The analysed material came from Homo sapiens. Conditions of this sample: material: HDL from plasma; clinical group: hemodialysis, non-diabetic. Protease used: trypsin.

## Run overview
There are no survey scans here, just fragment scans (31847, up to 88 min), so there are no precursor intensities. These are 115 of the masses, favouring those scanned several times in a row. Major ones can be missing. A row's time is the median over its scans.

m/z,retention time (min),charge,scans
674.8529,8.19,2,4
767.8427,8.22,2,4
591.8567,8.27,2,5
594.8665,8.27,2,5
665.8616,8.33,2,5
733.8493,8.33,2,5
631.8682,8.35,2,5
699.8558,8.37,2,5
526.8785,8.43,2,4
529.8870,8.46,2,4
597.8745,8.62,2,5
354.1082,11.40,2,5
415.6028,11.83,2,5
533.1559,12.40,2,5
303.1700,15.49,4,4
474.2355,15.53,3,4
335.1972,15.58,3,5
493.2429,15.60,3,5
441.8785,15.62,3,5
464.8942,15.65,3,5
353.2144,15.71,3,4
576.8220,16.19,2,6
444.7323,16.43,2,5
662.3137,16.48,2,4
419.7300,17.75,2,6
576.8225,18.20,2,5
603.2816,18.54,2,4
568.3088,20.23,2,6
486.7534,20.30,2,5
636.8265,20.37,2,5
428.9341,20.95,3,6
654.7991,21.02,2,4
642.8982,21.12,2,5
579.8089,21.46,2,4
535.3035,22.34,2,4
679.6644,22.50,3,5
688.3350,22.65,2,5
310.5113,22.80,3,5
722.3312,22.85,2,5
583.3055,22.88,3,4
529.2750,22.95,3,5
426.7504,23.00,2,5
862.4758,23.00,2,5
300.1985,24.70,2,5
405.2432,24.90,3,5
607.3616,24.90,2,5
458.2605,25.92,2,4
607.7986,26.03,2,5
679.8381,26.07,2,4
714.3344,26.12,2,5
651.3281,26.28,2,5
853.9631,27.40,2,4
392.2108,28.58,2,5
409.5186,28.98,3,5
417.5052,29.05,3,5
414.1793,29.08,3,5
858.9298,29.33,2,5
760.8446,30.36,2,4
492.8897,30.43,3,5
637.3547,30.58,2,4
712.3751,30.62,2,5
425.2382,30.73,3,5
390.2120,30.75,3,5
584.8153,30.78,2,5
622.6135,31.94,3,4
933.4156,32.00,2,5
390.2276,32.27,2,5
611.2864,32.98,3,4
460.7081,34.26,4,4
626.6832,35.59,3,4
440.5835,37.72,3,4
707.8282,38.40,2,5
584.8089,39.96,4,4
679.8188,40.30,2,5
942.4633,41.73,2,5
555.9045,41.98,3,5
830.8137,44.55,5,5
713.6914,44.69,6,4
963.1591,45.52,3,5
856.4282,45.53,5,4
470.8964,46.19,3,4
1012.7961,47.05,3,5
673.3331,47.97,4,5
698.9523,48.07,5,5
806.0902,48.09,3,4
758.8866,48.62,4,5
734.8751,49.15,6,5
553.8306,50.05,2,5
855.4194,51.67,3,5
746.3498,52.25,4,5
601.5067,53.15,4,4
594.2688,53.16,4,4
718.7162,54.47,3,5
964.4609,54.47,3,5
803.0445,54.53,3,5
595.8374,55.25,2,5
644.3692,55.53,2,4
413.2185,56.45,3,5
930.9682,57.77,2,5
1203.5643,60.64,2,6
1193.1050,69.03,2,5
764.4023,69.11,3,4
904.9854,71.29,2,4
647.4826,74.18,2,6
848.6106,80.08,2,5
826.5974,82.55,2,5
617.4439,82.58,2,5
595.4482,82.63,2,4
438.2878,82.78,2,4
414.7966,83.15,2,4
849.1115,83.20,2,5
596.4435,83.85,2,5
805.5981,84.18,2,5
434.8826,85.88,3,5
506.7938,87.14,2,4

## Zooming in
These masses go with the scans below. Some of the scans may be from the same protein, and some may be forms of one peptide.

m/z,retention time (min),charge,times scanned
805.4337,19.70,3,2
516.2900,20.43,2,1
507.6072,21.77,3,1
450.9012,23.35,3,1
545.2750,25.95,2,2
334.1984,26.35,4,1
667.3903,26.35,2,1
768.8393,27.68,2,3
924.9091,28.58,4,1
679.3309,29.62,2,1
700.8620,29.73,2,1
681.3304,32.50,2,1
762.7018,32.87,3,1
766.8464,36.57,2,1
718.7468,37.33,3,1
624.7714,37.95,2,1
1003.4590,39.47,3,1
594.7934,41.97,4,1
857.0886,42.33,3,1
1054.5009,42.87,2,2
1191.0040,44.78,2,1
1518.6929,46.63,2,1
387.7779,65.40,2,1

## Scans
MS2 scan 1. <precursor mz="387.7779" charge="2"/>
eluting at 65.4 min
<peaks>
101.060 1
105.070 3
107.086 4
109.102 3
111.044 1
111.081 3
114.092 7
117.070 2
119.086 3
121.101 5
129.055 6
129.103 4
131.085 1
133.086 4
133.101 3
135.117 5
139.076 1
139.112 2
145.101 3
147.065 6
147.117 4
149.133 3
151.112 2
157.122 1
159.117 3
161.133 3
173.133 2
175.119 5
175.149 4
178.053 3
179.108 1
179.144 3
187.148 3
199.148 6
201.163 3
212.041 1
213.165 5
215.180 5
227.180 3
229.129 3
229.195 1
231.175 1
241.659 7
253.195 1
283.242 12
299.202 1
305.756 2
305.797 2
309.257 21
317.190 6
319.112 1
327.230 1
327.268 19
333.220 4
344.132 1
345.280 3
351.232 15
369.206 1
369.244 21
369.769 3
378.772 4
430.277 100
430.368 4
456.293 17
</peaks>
Annotation: none
Likeliest peptide: unassigned

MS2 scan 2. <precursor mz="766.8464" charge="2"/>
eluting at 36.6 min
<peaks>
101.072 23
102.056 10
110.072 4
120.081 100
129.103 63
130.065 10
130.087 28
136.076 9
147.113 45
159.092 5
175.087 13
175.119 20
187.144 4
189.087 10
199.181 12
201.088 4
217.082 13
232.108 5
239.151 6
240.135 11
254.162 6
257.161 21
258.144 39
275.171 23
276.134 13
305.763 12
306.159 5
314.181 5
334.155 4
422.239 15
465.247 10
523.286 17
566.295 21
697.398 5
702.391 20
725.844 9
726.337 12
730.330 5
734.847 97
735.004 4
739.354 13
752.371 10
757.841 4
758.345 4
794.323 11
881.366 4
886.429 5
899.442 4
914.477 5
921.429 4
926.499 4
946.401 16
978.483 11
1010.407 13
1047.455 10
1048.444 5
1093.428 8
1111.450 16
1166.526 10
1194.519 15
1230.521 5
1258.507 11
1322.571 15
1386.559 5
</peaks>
Annotation: immonium F (120.081); precursor-CH4SO++ (734.847); y1-H2O (129.103); y1 (147.113); y2-NH3 (258.144); y1-NH3 (130.087); immonium Q (101.072); y2 (275.171); y2-H2O (257.161); y4 (523.286); b7-CH4SO (946.401); b8 (1111.450); b9-CH4SO (1194.519); y3 (422.239); b10-CH4SO (1322.571); b7 (1010.407); y6 (739.354); b9 (1258.507); b5 (794.323); b8-CH4SO (1047.455); immonium E (102.056); b8-H2O (1093.428); immonium W (159.092); b5-CH4SO (730.330); b10 (1386.559); a9 (1230.521); y7 (886.429); b6 (881.366); precursor-NH3++ (758.345); precursor-H2O++ (757.841)
Likeliest peptide: [+27.9949]-M[+15.9949]REWFSETFQK
Estimated probability: 50%
Also possible: [+27.9949]-MREW[+15.9949]FSETFQK, 20%
Source protein: Apolipoprotein C-I (APOC1, P02654), if the peptide is right

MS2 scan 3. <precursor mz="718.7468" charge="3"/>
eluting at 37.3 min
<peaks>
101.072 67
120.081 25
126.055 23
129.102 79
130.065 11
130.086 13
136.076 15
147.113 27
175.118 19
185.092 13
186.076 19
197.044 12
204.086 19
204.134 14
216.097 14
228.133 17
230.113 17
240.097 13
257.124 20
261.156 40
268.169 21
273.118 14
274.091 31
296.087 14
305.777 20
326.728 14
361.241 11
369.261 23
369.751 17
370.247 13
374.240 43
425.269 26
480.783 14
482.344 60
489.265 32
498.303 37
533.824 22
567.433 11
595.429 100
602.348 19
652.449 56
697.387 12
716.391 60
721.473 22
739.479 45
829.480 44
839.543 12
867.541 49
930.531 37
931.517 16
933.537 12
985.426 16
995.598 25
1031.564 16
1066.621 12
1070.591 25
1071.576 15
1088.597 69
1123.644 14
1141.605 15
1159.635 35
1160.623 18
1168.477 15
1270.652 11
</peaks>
Annotation: b5 (595.429); y1-H2O (129.102); y11 (1088.597); immonium Q (101.072); y7 (716.391); b4 (482.344); b6 (652.449); b8 (867.541); b7 (739.479); y8 (829.480); y4 (374.240); y3 (261.156); y9 (930.531); b9++ (498.303); y12 (1159.635); y5 (489.265); y1 (147.113); b8-H2O++ (425.269); y11-H2O (1070.591); b9 (995.598); b2-NH3++ (120.081); b3 (369.261); b7-H2O (721.473); b10++ (533.824); int(QQ) (257.124); y6 (602.348); int(AGT) (230.113); int(LN) (228.133); y10 (1031.564); y12-H2O (1141.605); y11-NH3 (1071.576); int(GSQ) (273.118); b11 (1123.644); int(SQ) (216.097); b6++ (326.728); y2 (204.134); y1-NH3 (130.086); b7++ (370.247); b10 (1066.621); a8 (839.543); y13-NH3 (1270.652); a5 (567.433); b7-H2O++ (361.241)
Likeliest peptide: RVLLLGSQQAGTTLNLDLGGK
Estimated probability: 99%
Source protein: Integrin alpha-IIb (ITGA2B, P08514)

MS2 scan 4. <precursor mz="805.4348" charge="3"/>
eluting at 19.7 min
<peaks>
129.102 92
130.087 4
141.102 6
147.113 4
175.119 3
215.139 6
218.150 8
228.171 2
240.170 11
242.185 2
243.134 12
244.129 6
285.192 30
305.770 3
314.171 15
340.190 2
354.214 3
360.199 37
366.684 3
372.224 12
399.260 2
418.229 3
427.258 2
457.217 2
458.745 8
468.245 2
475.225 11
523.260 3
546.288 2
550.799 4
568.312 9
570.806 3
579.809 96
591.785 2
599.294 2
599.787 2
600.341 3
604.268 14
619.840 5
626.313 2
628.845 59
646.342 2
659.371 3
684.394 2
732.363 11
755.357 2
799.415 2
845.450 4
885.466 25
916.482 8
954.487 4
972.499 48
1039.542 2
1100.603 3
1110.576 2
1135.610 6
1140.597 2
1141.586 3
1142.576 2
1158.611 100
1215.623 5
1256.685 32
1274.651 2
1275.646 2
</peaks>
Annotation: none
Likeliest peptide: none found

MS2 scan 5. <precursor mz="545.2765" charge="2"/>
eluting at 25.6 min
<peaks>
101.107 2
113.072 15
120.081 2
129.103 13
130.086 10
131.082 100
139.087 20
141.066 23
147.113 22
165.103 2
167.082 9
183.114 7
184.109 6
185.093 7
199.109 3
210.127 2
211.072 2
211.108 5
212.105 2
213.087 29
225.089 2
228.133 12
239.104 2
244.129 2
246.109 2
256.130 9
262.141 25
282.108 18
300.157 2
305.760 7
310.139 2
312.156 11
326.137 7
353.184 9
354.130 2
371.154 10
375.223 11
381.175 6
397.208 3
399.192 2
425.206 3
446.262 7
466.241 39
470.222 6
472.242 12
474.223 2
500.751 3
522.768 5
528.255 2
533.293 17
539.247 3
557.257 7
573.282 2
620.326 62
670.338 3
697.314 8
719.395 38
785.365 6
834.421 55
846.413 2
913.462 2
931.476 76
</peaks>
Annotation: a2 (131.082); y9 (931.476); y6 (620.326); y8 (834.421); y9++ (466.241); y7 (719.395); int(PD) (213.087); y2 (262.141); b2-H2O (141.066); y1 (147.113); y5 (533.293); y1-H2O (129.103); a3 (228.133); int(PDV) (312.156); y3 (375.223); b4 (371.154); y1-NH3 (130.086); b3 (256.130); b8-H2O (697.314); b6 (557.257); int(PD-CO) (185.093); y4 (446.262); b5 (470.222); b6-H2O (539.247); int(TP) (199.109); int(PDVS) (399.192); y9-H2O (913.462); y2-H2O (244.129); int(SSA) (246.109); immonium K (101.107); int(ALD) (300.157)
Likeliest peptide: GTPDVSSALDK
Estimated probability: 99%
Source protein: Apolipoprotein C-I (APOC1, P02654)

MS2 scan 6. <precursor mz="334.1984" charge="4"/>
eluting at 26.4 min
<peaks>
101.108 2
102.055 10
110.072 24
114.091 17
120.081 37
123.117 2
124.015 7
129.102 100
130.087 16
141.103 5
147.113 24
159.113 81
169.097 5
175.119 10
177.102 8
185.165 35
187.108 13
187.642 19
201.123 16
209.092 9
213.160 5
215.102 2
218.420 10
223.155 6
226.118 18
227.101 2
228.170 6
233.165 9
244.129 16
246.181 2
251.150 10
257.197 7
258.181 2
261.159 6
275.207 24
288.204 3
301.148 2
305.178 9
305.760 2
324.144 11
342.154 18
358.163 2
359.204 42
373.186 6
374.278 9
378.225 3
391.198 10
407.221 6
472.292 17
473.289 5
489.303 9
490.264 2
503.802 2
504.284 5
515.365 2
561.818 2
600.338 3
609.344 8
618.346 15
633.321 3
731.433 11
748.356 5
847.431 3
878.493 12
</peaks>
Annotation: y1-H2O (129.102); immonium F (120.081); a2 (185.165); y2 (275.207); y1 (147.113); y3++ (187.642); y1-NH3 (130.087); y5 (618.346); y7 (878.493); y6 (731.433); int(DKF) (391.198); immonium E (102.055); y3 (374.278); y4 (489.303); y2-H2O (257.197); int(DKFL) (504.284); b2 (213.160); y5-H2O (600.338); int(LED) (358.163); y2-NH3 (258.181); immonium K (101.108); y8++ (503.802); int(VDKF) (490.264)
Likeliest peptide: LVDKFLEDVKK
Estimated probability: 99%
Source protein: Alpha-1-antitrypsin (SERPINA1, P01009)

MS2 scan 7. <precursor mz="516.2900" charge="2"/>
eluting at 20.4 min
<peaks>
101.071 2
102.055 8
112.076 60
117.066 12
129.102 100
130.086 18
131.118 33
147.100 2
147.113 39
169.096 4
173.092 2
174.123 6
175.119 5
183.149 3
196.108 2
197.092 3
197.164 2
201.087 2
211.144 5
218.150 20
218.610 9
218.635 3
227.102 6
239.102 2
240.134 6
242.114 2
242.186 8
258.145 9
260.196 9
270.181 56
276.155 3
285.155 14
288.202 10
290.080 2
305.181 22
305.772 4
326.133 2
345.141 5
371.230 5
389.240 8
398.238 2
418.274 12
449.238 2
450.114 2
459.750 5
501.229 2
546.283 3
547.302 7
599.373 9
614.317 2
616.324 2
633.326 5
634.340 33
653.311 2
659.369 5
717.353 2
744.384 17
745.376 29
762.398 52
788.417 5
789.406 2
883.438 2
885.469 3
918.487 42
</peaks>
Annotation: y1-H2O (129.102); b2 (270.181); y7 (762.398); y8 (918.487); y1 (147.113); y6 (634.340); y7-NH3 (745.376); y3 (305.181); y2 (218.150); y1-NH3 (130.086); y7-H2O (744.384); int(K[+27.9949]Q) (285.155); immonium E (102.055); a2 (242.186); y5 (547.302); int(QSE) (345.141); y8++ (459.750); b8 (885.469); immonium Q (101.071); b3 (398.238); y6-H2O (616.324); int(K[+27.9949]QSE) (501.229); b5 (614.317)
Likeliest peptide: IK[+27.9949]QSELSAK
Estimated probability: 90%
Source protein: Apolipoprotein C-I (APOC1, P02654)

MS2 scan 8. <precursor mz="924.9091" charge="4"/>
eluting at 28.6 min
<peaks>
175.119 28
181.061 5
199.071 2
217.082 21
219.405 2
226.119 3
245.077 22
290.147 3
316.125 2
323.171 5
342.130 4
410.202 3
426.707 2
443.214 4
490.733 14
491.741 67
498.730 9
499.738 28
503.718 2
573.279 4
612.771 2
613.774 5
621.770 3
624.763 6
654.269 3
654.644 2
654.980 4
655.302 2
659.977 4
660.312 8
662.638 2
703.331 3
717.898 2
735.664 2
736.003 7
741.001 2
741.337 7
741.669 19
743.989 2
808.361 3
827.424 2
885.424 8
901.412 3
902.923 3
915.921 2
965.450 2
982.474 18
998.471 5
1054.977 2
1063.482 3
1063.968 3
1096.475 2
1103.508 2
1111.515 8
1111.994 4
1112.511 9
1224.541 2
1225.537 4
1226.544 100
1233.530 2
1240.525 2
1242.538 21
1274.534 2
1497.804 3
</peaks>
Annotation: y10 (1226.544); y1 (175.119); b2 (217.082); y7 (885.424); y10++ (613.774); int(PED) (342.130); b12 13C (1225.537); y7++ (443.214); b2-H2O (199.071); b12 (1224.541)
Likeliest peptide: SESTSGATQFMPDPKLMDHGQSHPEDIDMYSTR with an M+1 precursor
Estimated probability: 60%
Source protein: MICOS complex subunit MIC27 (APOOL, Q6UXV4), if the peptide is right

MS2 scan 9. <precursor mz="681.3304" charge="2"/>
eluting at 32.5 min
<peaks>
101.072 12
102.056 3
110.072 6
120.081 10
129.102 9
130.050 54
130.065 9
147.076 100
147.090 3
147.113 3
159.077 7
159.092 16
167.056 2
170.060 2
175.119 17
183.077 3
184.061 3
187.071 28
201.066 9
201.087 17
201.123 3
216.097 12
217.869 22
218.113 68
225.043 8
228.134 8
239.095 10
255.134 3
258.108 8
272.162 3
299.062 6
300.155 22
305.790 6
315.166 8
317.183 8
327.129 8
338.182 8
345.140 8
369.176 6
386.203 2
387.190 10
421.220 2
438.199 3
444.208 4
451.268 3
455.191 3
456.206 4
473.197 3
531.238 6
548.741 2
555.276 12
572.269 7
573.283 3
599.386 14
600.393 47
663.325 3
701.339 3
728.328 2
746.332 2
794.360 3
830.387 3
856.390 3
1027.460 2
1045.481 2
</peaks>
Annotation: y1 (147.076); y2 (218.113); y1-NH3 (130.050); b2 (187.071); b3 (300.155); y2-NH3 (201.087); int(SQ) (216.097); b6-H2O (555.276); immonium Q (101.072); b4 (387.190); int(QES) (345.140); int(QE) (258.108); int(SVQ) (315.166); y3 (317.183); int(QES-H2O) (327.129); int(VQ) (228.134); a2 (159.077); b4-H2O (369.176); int(SVQE) (444.208); b5-H2O (456.206); b6 (573.283); a3 (272.162); immonium E (102.056); int(QESQ) (473.197); int(LS) (201.123); b7 (701.339); b8 (830.387); int(SQVA) (386.203); b10-H2O (1027.460); b10 (1045.481)
Likeliest peptide: DALSSVQESQVAQ
Estimated probability: 99%
Source protein: Apolipoprotein C-III (APOC3, P02656)

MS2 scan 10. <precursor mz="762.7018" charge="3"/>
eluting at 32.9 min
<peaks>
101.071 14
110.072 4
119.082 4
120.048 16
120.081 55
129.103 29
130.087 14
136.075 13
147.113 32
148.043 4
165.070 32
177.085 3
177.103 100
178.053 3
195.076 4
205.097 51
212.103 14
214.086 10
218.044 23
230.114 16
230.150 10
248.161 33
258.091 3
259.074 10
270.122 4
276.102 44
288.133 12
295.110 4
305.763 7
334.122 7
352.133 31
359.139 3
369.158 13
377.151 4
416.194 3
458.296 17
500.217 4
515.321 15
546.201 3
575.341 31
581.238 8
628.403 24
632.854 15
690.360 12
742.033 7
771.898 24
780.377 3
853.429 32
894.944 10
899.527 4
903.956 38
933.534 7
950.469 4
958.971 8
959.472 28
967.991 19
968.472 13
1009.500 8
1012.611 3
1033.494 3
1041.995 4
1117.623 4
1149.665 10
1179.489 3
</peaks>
Annotation: a2 (177.103); immonium F (120.081); b2 (205.097); int(M[+15.9949]Q) (276.102); y15++ (903.956); y2 (248.161); y14++ (853.429); y1 (147.113); y10++ (575.341); b3 (352.133); y1-H2O (129.103); y16-NH3++ (959.472); y13++ (771.898); y6 (628.403); y16++ (967.991); y4 (458.296); int(QT) (230.114); y5 (515.321); y11++ (632.854); y1-NH3 (130.087); int(QT-H2O) (212.103); immonium Q (101.071); immonium Y (136.075); b3-CH4SO (288.133); y12++ (690.360); y15-H2O++ (894.944); y10 (1149.665); y2-H2O (230.150); y16-H2O++ (958.971); b5 (581.238); b3-H2O (334.122); y8 (899.527); int(FM[+15.9949]) (295.110); immonium H (110.072); int(M[+15.9949]QT) (377.151); y9 (1012.611); b4-CH4SO (416.194); int(M[+15.9949]QT-H2O) (359.139)
Likeliest peptide: GFM[+15.9949]QTYYDDHLRDLGPLTK
Estimated probability: 99%
Source protein: Apolipoprotein C-IV (APOC4, P55056)

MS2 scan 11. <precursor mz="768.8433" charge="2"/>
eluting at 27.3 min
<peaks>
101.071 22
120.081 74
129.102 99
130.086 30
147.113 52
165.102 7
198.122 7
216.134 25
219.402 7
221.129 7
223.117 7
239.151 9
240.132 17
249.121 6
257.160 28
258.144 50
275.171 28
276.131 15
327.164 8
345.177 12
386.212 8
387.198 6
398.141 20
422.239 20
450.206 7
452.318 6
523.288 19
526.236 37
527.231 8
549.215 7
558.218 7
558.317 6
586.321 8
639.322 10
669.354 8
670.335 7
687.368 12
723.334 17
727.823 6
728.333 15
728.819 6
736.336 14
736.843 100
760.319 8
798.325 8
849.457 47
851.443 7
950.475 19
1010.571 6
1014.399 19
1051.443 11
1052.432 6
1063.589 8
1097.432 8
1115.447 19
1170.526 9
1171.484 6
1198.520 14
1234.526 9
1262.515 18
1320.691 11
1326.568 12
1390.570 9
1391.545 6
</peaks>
Annotation: precursor-CH4SO++ (736.843); y1-H2O (129.102); immonium F (120.081); y1 (147.113); y2-NH3 (258.144); y1-NH3 (130.086); y2-H2O (257.160); y2 (275.171); immonium Q (101.071); y3 (422.239); b7 (1014.399); y4 (523.288); b8 (1115.447); b9 (1262.515); b9-CH4SO (1198.520); b10-CH4SO (1326.568); b8-CH4SO (1051.443); b10 (1390.570); a9 (1234.526); b8-H2O (1097.432); b5 (798.325)
Likeliest peptide: M[+15.9949]REW[+31.9898]FSETFQK
Estimated probability: 85%
Source protein: Apolipoprotein C-I (APOC1, P02654)

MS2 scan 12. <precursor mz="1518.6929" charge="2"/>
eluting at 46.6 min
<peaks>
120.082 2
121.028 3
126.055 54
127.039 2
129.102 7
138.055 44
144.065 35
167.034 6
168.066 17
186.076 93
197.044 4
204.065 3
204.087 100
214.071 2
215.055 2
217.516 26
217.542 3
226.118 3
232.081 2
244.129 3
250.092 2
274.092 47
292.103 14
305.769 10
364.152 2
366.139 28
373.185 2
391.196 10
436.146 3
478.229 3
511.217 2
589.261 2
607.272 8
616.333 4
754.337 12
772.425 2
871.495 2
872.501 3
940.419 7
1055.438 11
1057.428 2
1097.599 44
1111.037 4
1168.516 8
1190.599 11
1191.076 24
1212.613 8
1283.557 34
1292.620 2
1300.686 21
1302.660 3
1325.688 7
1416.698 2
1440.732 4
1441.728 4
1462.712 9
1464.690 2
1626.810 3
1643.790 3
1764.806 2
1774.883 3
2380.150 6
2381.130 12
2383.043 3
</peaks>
Annotation: oxonium HexNAc (204.087); oxonium HexNAc-H2O (186.076); oxonium NeuAc-H2O (274.092); oxonium HexNAc fragment (138.055); y11 (1097.599); oxonium HexNAc fragment (144.065); b10 (1283.557); oxonium HexHexNAc (366.139); oxonium HexNAc-2H2O (168.066); oxonium NeuAc (292.103); b6 (754.337); b8 (1055.438); b3 (391.196); b9 (1168.516); y12 (1212.613); b5 (607.272); b7 (940.419); y13 (1325.688); Y0 (2380.150); y14 13C (1441.728); y7 (616.333); y14 (1440.732); b2 (244.129); y15 (1626.810); b4 (478.229); b2-H2O (226.118); y9 13C (872.501); b3-H2O (373.185); y8 (772.425); b14 (1764.806); int(FSE) (364.152); y9 (871.495); immonium F (120.082); int(FSEF) (511.217); b5-H2O (589.261)
Likeliest peptide: DKFSEFWDLDPEVRPTSAVAA and O-linked sugar of composition HexNAc1Hex1NeuAc1 (+656.228 Da), position not fixed by the fragments
Estimated probability: 90%
Source protein: Apolipoprotein C-III (APOC3, P02656)

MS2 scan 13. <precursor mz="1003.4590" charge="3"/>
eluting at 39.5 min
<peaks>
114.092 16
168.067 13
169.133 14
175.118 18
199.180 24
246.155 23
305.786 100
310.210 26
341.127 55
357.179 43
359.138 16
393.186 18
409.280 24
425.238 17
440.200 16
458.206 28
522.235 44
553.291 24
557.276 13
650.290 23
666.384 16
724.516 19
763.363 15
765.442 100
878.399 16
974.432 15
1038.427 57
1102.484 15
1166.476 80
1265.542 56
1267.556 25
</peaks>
Annotation: b7 (765.442); y9 (1166.476); y8 (1038.427); y10 (1265.542); int(PC[+57.0215]T-H2O) (341.127); y4 (522.235); b3 (357.179); int(PC[+57.0215]TV) (458.206); int(PVL) (310.210); int(PVLV) (409.280); b5 (553.291); y2 (246.155); y5 (650.290); y1 (175.118); y3 (393.186); int(DPVL) (425.238); b6 (666.384); y7 (878.399); int(PC[+57.0215]T) (359.138); y6 (763.363); y9-CH4SO (1102.484); y8-CH4SO (974.432)
Likeliest peptide: LQDPVLVSC[+57.0215]DSAPC[+57.0215]TVVQC[+57.0215]DLQEM[+15.9949]AR with an M+1 precursor
Estimated probability: 99%
Source protein: Integrin alpha-IIb (ITGA2B, P08514)

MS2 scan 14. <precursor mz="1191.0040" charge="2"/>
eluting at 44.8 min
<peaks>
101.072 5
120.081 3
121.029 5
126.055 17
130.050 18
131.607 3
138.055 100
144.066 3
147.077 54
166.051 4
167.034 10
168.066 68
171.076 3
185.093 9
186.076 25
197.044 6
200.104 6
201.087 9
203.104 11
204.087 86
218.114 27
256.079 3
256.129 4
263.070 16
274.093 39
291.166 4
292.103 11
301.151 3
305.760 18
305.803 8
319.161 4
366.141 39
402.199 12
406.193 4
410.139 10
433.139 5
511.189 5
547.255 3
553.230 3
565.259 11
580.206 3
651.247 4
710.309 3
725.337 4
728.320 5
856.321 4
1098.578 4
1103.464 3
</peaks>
Annotation: y1 (147.077); y2 (218.114); y1-NH3 (130.050); b4 (402.199); b5 (565.259); b2 (203.104); int(FDM[+15.9949]) (410.139); b2-H2O (185.093); y2-NH3 (201.087); y2-H2O (200.104); b6 (728.320); int(TFDM[+15.9949]) (511.189); immonium Q (101.072); y4 (406.193); y3 (319.161); b3-H2O (256.129); y3-H2O (301.151); b5-H2O (547.255); immonium F (120.081); b9 (1103.464); b6-H2O (710.309); y5 (553.230)
Likeliest peptide: TTAQYYLDM[+15.9949]NTFTFDM[+15.9949]STAQ
Estimated probability: 99%
Source protein: Uncharacterized protein C3orf85 (C3orf85, A0A1B0GTC6)

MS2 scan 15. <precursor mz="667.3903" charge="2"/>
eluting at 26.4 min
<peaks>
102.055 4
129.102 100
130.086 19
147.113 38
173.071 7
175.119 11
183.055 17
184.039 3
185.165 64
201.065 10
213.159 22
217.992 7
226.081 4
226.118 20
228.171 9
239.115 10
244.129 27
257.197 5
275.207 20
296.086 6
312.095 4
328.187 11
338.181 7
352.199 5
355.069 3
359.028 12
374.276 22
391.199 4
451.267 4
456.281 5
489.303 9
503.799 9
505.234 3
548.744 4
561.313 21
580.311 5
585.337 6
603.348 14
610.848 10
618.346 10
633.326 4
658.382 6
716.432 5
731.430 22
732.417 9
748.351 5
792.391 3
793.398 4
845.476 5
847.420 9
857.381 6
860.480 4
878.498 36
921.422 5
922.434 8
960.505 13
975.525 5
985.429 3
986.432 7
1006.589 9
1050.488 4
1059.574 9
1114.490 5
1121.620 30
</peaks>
The same neutral mass as scan 6, in a different charge state and at about the same time. Recurring here: scan 6's y1, y2, y3, y4, y5, y6, y7 and y8++.
Annotation: y1-H2O (129.102); a2 (185.165); y1 (147.113); y7 (878.498); y9 (1121.620); int(DK) (244.129); y6 (731.430); b2 (213.159); y3 (374.276); y9++ (561.313); y2 (275.207); y1-NH3 (130.086); b5 (603.348); b8 (960.505); b3 (328.187); y10++ (610.848); y5 (618.346); y8++ (503.799); b9 (1059.574); y4 (489.303); y8 (1006.589); int(VK) (228.171); b5-H2O (585.337); precursor-H2O++ (658.382); b4 (456.281); b6 (716.432); y2-H2O (257.197); b7 (845.476); int(DKF) (391.199); y7-H2O (860.480); immonium E (102.055)
Likeliest peptide: LVDKFLEDVKK
Estimated probability: 99%
Source protein: Alpha-1-antitrypsin (SERPINA1, P01009)

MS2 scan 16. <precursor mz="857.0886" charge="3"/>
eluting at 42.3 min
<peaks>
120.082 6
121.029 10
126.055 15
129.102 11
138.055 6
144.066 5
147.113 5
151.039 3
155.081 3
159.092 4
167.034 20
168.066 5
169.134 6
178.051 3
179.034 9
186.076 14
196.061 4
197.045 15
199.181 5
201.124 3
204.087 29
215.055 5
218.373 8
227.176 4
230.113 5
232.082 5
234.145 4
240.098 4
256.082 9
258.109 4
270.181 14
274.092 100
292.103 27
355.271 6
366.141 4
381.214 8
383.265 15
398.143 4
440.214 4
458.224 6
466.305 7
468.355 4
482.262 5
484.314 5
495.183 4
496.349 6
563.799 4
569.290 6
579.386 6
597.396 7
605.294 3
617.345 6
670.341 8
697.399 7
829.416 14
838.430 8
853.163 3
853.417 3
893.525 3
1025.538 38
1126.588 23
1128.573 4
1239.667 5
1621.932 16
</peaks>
Annotation: oxonium NeuAc-H2O (274.092); y10 (1025.538); oxonium HexNAc (204.087); oxonium NeuAc (292.103); y11 (1126.588); Y0 (1621.932); b4 (383.265); b3 (270.181); y8 (829.416); oxonium HexNAc-H2O (186.076); b6 (597.396); b5 (496.349); b6-H2O (579.386); a4 (355.271); oxonium HexNAc fragment (138.055); int(LI-CO) (199.181); y12 (1239.667); oxonium HexNAc-2H2O (168.066); oxonium HexNAc fragment (144.066); a5 (468.355); int(LI) (227.176); y11++ (563.799); oxonium HexHexNAc (366.141)
Likeliest peptide: LGVLITPVPDAQAATR with O-linked sugar of composition HexNAc1Hex1NeuAc2 (+947.323 Da); the site is not settled
Estimated probability: 90%
Source protein: Fractalkine (CX3CL1, P78423)

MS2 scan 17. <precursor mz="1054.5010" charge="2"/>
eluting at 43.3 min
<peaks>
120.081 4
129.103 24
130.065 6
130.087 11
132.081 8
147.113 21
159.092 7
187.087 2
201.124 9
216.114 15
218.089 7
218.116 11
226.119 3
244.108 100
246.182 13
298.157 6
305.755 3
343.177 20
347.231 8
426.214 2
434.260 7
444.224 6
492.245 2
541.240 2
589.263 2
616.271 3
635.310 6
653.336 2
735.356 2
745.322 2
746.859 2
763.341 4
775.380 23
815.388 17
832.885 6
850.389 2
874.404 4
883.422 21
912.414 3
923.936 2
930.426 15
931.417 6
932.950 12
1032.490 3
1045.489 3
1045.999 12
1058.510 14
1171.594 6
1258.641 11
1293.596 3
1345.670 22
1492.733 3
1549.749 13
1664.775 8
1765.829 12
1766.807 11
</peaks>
Annotation: b2 (244.108); y1-H2O (129.103); y13++ (775.380); y11 (1345.670); y15++ (883.422); y1 (147.113); b3 (343.177); y6 (815.388); a2 (216.114); y7 (930.426); y8 (1058.510); y13 (1549.749); y2 (246.182); precursor-NH3++ (1045.999); y15 (1765.829); y16++ (932.950); y1-NH3 (130.087); y10 (1258.641); int(VT) (201.124); y3 (347.231); y14 (1664.775); y4 (434.260); immonium W (159.092); y14++ (832.885); b4 (444.224); y5-NH3 (635.310); y9 (1171.594); b7 (763.341); immonium F (120.081); y15-H2O++ (874.404); b10-H2O (1032.490); precursor-H2O++ (1045.489); y7-H2O (912.414); b6 (616.271); y12 (1492.733); b12 (1293.596); y16-H2O++ (923.936); y12++ (746.859); b4-H2O (426.214); b7-H2O (745.322); b5-H2O (541.240)
Likeliest peptide: GWVTDGFSSLKDYW[+31.9898]STVK
Estimated probability: 90%
Source protein: Apolipoprotein C-III (APOC3, P02656)

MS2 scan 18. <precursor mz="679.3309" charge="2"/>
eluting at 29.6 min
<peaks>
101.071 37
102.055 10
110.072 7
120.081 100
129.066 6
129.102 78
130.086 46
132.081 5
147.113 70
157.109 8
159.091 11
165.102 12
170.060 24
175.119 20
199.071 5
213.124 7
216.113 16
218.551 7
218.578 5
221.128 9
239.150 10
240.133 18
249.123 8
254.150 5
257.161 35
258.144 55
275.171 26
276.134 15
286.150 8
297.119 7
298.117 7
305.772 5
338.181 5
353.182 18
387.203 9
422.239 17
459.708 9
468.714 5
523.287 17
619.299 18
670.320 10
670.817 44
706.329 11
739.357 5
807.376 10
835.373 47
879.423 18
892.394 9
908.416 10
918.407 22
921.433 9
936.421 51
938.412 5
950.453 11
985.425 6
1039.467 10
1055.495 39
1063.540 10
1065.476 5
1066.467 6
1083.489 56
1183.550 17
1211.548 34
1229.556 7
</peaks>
Against scan 11, this peptide measures about 179.02 Da lighter. The peaks in common include that scan's y1, y2, y3 and y4. Moved by the same mass: that scan's b5 to 619.299 (b4 here), b7 to 835.373 (b6 here), b8 to 936.421 (b7 here), b9 to 1083.489 (b8 here), b10 to 1211.548 (b9 here).
Annotation: immonium F (120.081); y1-H2O (129.102); y1 (147.113); b8 (1083.489); y2-NH3 (258.144); b7 (936.421); b6 (835.373); y1-NH3 (130.086); precursor-NH3++ (670.817); a8 (1055.495); immonium Q (101.071); y2-H2O (257.161); b9 (1211.548); y2 (275.171); b7-H2O (918.407); b4 (619.299); y4 (523.287); y3 (422.239); y9-H2O (1183.550); int(FQ) (276.134); b5 (706.329); immonium W (159.091); immonium E (102.055); a6 (807.376); precursor-H2O++ (670.320); b7-H2O++ (459.708); int(TF-CO) (221.128); int(TF) (249.123); b2 (286.150); b8-NH3 (1066.467); b8-H2O (1065.476); y6 (739.357); b7++ (468.714)
Likeliest peptide: REWFSETFQK
Estimated probability: 99%
Source protein: Apolipoprotein C-I (APOC1, P02654)

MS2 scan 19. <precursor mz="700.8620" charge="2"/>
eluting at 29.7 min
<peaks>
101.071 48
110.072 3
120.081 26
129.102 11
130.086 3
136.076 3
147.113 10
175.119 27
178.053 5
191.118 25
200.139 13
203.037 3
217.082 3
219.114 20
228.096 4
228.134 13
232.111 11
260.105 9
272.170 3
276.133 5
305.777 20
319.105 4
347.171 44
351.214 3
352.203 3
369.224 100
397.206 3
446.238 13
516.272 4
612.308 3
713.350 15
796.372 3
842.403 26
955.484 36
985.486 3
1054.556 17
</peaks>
Annotation: y3 (369.224); immonium Q (101.071); b3 (347.171); y8 (955.484); y1 (175.119); y7 (842.403); immonium F (120.081); a2 (191.118); b2 (219.114); y9 (1054.556); y6 (713.350); int(QV-CO) (200.139); int(QV) (228.134); b4 (446.238); int(FQ) (276.133); y3-H2O (351.214); y3-NH3 (352.203); y5 (612.308); y2 (272.170)
Likeliest peptide: AFQVIETQDPPR
Estimated probability: 99%
Source protein: Indian hedgehog protein (IHH, Q14623)

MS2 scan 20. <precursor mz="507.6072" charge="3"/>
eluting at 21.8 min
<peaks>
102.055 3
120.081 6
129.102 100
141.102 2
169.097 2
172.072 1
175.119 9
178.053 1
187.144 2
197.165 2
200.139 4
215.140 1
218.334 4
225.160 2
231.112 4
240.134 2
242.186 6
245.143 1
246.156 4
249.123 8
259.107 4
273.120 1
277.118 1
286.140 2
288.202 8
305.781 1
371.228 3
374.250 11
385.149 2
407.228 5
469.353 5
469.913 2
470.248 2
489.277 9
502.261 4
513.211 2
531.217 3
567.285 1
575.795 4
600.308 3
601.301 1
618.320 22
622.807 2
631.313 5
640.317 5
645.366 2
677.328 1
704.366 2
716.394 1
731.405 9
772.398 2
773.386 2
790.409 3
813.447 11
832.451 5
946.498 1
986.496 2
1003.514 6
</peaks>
Annotation: y5 (618.320); y3 (374.250); y4 (489.277); y1 (175.119); y6 (731.405); b2 (242.186); immonium F (120.081); y9 (1003.514); y11++ (640.317); y11-H2O++ (631.313); y7 (832.451); y10++ (575.795); y9++ (502.261); y2 (246.156); y5-H2O (600.308); b3 (371.228); b7 (790.409); immonium E (102.055); y12++ (704.366); y12+++ 13C (470.248); b2-NH3 (225.160); b7-NH3 (773.386); y9-NH3 (986.496); b7-H2O (772.398); y12+++ (469.913); y8 (946.498); y10-NH3++ (567.285); y4++ (245.143); int(GNT) (273.120)
Likeliest peptide: LKEFGNTLEDKAR
Estimated probability: 99%
Source protein: Apolipoprotein C-I (APOC1, P02654)

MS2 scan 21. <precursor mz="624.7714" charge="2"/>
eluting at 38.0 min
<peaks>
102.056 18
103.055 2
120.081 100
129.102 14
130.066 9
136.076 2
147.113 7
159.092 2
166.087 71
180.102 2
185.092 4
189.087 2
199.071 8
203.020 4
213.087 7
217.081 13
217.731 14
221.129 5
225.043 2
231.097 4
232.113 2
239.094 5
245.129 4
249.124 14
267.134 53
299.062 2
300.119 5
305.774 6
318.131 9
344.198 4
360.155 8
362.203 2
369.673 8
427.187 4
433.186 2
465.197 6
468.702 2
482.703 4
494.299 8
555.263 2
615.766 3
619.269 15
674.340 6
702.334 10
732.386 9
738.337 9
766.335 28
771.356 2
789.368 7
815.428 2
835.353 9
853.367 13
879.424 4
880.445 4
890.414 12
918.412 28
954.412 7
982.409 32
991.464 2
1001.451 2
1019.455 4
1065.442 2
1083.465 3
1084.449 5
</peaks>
Annotation: immonium F (120.081); y1 (166.087); y2 (267.134); b7 (982.409); b5 (766.335); b7-CH4SO (918.412); immonium E (102.056); b4 (619.269); y2-H2O (249.124); b6 (853.367); int(SE) (217.081); b5-CH4SO (702.334); int(SET) (318.131); b6-H2O (835.353); a5 (738.337); int(SE-H2O) (199.071); int(ET-H2O) (213.087); b6-CH4SO (789.368); a7 (954.412); y4-H2O (465.197); int(SET-H2O) (300.119); b8-CH4SO (1019.455); int(ET) (231.097); b7-H2O++ (482.703); b6++ (427.187); precursor-H2O++ (615.766); b8 (1083.465); b3 (433.186); immonium W (159.092); int(SE-CO) (189.087); b8-H2O (1065.442)
Likeliest peptide: M[+15.9949]REWFSETF
Estimated probability: 95%
Source protein: Apolipoprotein C-I (APOC1, P02654)

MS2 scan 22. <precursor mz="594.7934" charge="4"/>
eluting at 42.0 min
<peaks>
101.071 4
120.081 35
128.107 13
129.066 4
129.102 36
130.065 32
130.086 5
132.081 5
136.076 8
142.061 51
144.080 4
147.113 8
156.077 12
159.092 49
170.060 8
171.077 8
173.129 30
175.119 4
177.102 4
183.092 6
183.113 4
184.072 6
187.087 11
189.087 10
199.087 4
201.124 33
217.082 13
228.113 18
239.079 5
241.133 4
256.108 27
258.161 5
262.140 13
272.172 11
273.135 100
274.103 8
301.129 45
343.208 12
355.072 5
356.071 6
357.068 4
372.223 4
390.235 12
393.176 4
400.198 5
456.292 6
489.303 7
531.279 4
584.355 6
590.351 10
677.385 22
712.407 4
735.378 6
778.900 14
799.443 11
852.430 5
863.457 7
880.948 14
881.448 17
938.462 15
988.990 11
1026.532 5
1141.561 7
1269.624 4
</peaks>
Annotation: a2 (273.135); immonium W (159.092); b2 (301.129); y1-H2O (129.102); immonium F (120.081); int(VT) (201.124); int(VT-CO) (173.129); y6 (677.385); y15++ 13C (881.448); y16++ (938.462); y15++ (880.948); y13++ (778.900); int(TD) (217.082); y2 (262.140); y3 (390.235); y17++ (988.990); int(ST) (189.087); y5 (590.351); y1 (147.113); int(ST-H2O) (171.077); int(TDG) (274.103); immonium Y (136.076); y9 (1141.561); y7 (863.457); y4 (489.303); y12++ (735.378); y8 (1026.532); y14++ (852.430); y1-NH3 (130.086); b3 (400.198); int(VT-H2O) (183.113); y3-H2O (372.223); y10 (1269.624)
Likeliest peptide: [+57.0215]-GWVTDGFSSLKDYWSTVKDK
Estimated probability: 70%
Source protein: Apolipoprotein C-III (APOC3, P02656), if the peptide is right

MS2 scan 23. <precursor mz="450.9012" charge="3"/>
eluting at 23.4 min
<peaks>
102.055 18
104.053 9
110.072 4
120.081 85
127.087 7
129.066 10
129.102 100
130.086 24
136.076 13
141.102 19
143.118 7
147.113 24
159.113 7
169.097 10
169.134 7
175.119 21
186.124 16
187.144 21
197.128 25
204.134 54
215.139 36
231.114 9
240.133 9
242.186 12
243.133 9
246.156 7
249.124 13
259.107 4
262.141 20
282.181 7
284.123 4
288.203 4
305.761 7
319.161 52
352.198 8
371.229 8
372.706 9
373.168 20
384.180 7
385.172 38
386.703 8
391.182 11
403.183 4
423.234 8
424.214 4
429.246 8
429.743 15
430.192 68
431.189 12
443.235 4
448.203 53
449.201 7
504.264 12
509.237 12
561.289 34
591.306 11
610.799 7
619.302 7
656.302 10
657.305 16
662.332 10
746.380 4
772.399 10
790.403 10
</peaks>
Annotation: y1-H2O (129.102); immonium F (120.081); y3-H2O (430.192); y3 (448.203); y2 (319.161); y4 (561.289); y1 (147.113); y1-NH3 (130.086); immonium E (102.055); b2 (242.186); b7 (790.403); y5 (662.332); b7-H2O (772.399); b7-H2O++ (386.703); b3 (371.229); y10-NH3++ (610.799); y10++ (619.302)
Likeliest peptide: LKEFGNTLED[+57.0215]K
Estimated probability: 40%
Also possible: LKEFGNTLE[+57.0215]DK, 35%
Source protein: Apolipoprotein C-I (APOC1, P02654), if the peptide is right

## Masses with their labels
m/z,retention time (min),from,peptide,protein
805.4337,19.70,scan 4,unknown,-
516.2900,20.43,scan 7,IK[+27.9949]QSELSAK,APOC1
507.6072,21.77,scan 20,LKEFGNTLEDKAR,APOC1
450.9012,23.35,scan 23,LKEFGNTLED[+57.0215]K (only a guess),"APOC1, if the peptide is right"
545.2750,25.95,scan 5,GTPDVSSALDK,APOC1
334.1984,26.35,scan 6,LVDKFLEDVKK,SERPINA1
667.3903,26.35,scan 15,LVDKFLEDVKK,SERPINA1
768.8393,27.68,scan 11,M[+15.9949]REW[+31.9898]FSETFQK,APOC1
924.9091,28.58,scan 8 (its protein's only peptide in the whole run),SESTSGATQFMPDPKLMDHGQSHPEDIDMYSTR with an M+1 precursor (uncertain),"APOOL, if the peptide is right (rests on one peptide)"
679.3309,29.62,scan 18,REWFSETFQK,APOC1
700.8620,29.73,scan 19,AFQVIETQDPPR,IHH
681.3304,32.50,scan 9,DALSSVQESQVAQ,APOC3
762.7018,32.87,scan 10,GFM[+15.9949]QTYYDDHLRDLGPLTK,APOC4
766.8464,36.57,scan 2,[+27.9949]-M[+15.9949]REWFSETFQK (uncertain),"APOC1, if the peptide is right"
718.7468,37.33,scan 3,RVLLLGSQQAGTTLNLDLGGK,ITGA2B
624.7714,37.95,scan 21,M[+15.9949]REWFSETF,APOC1
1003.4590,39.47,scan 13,LQDPVLVSC[+57.0215]DSAPC[+57.0215]TVVQC[+57.0215]DLQEM[+15.9949]AR with an M+1 precursor,ITGA2B
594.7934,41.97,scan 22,[+57.0215]-GWVTDGFSSLKDYWSTVKDK (uncertain),"APOC3, if the peptide is right"
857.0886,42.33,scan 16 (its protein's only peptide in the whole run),LGVLITPVPDAQAATR with O-linked sugar of composition HexNAc1Hex1NeuAc2 (+947.323 Da); the site is not settled,CX3CL1 (rests on one peptide)
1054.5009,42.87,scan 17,GWVTDGFSSLKDYW[+31.9898]STVK,APOC3
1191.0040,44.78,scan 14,TTAQYYLDM[+15.9949]NTFTFDM[+15.9949]STAQ,C3orf85
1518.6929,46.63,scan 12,DKFSEFWDLDPEVRPTSAVAA with O-linked sugar of composition HexNAc1Hex1NeuAc1 (+656.228 Da) (unlocalised),APOC3
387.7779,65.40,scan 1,unknown,-

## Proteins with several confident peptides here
- Scans 3 and 13: 2 peptides of Integrin alpha-IIb (ITGA2B, P08514). These scans cover residues 551-571 and 903-928 of its 1039 residues.
- Scans 5, 7, 11, 18, 20 and 21: 6 peptides of Apolipoprotein C-I (APOC1, P02654). These scans cover residues 26-49 and 55-74 of its 83 residues. Scans 2 and 23 may belong here too.
- Scans 9, 12 and 17: 3 peptides of Apolipoprotein C-III (APOC3, P02656). These scans cover residues 45-57 and 61-99 of its 99 residues. Scan 22 may belong here too.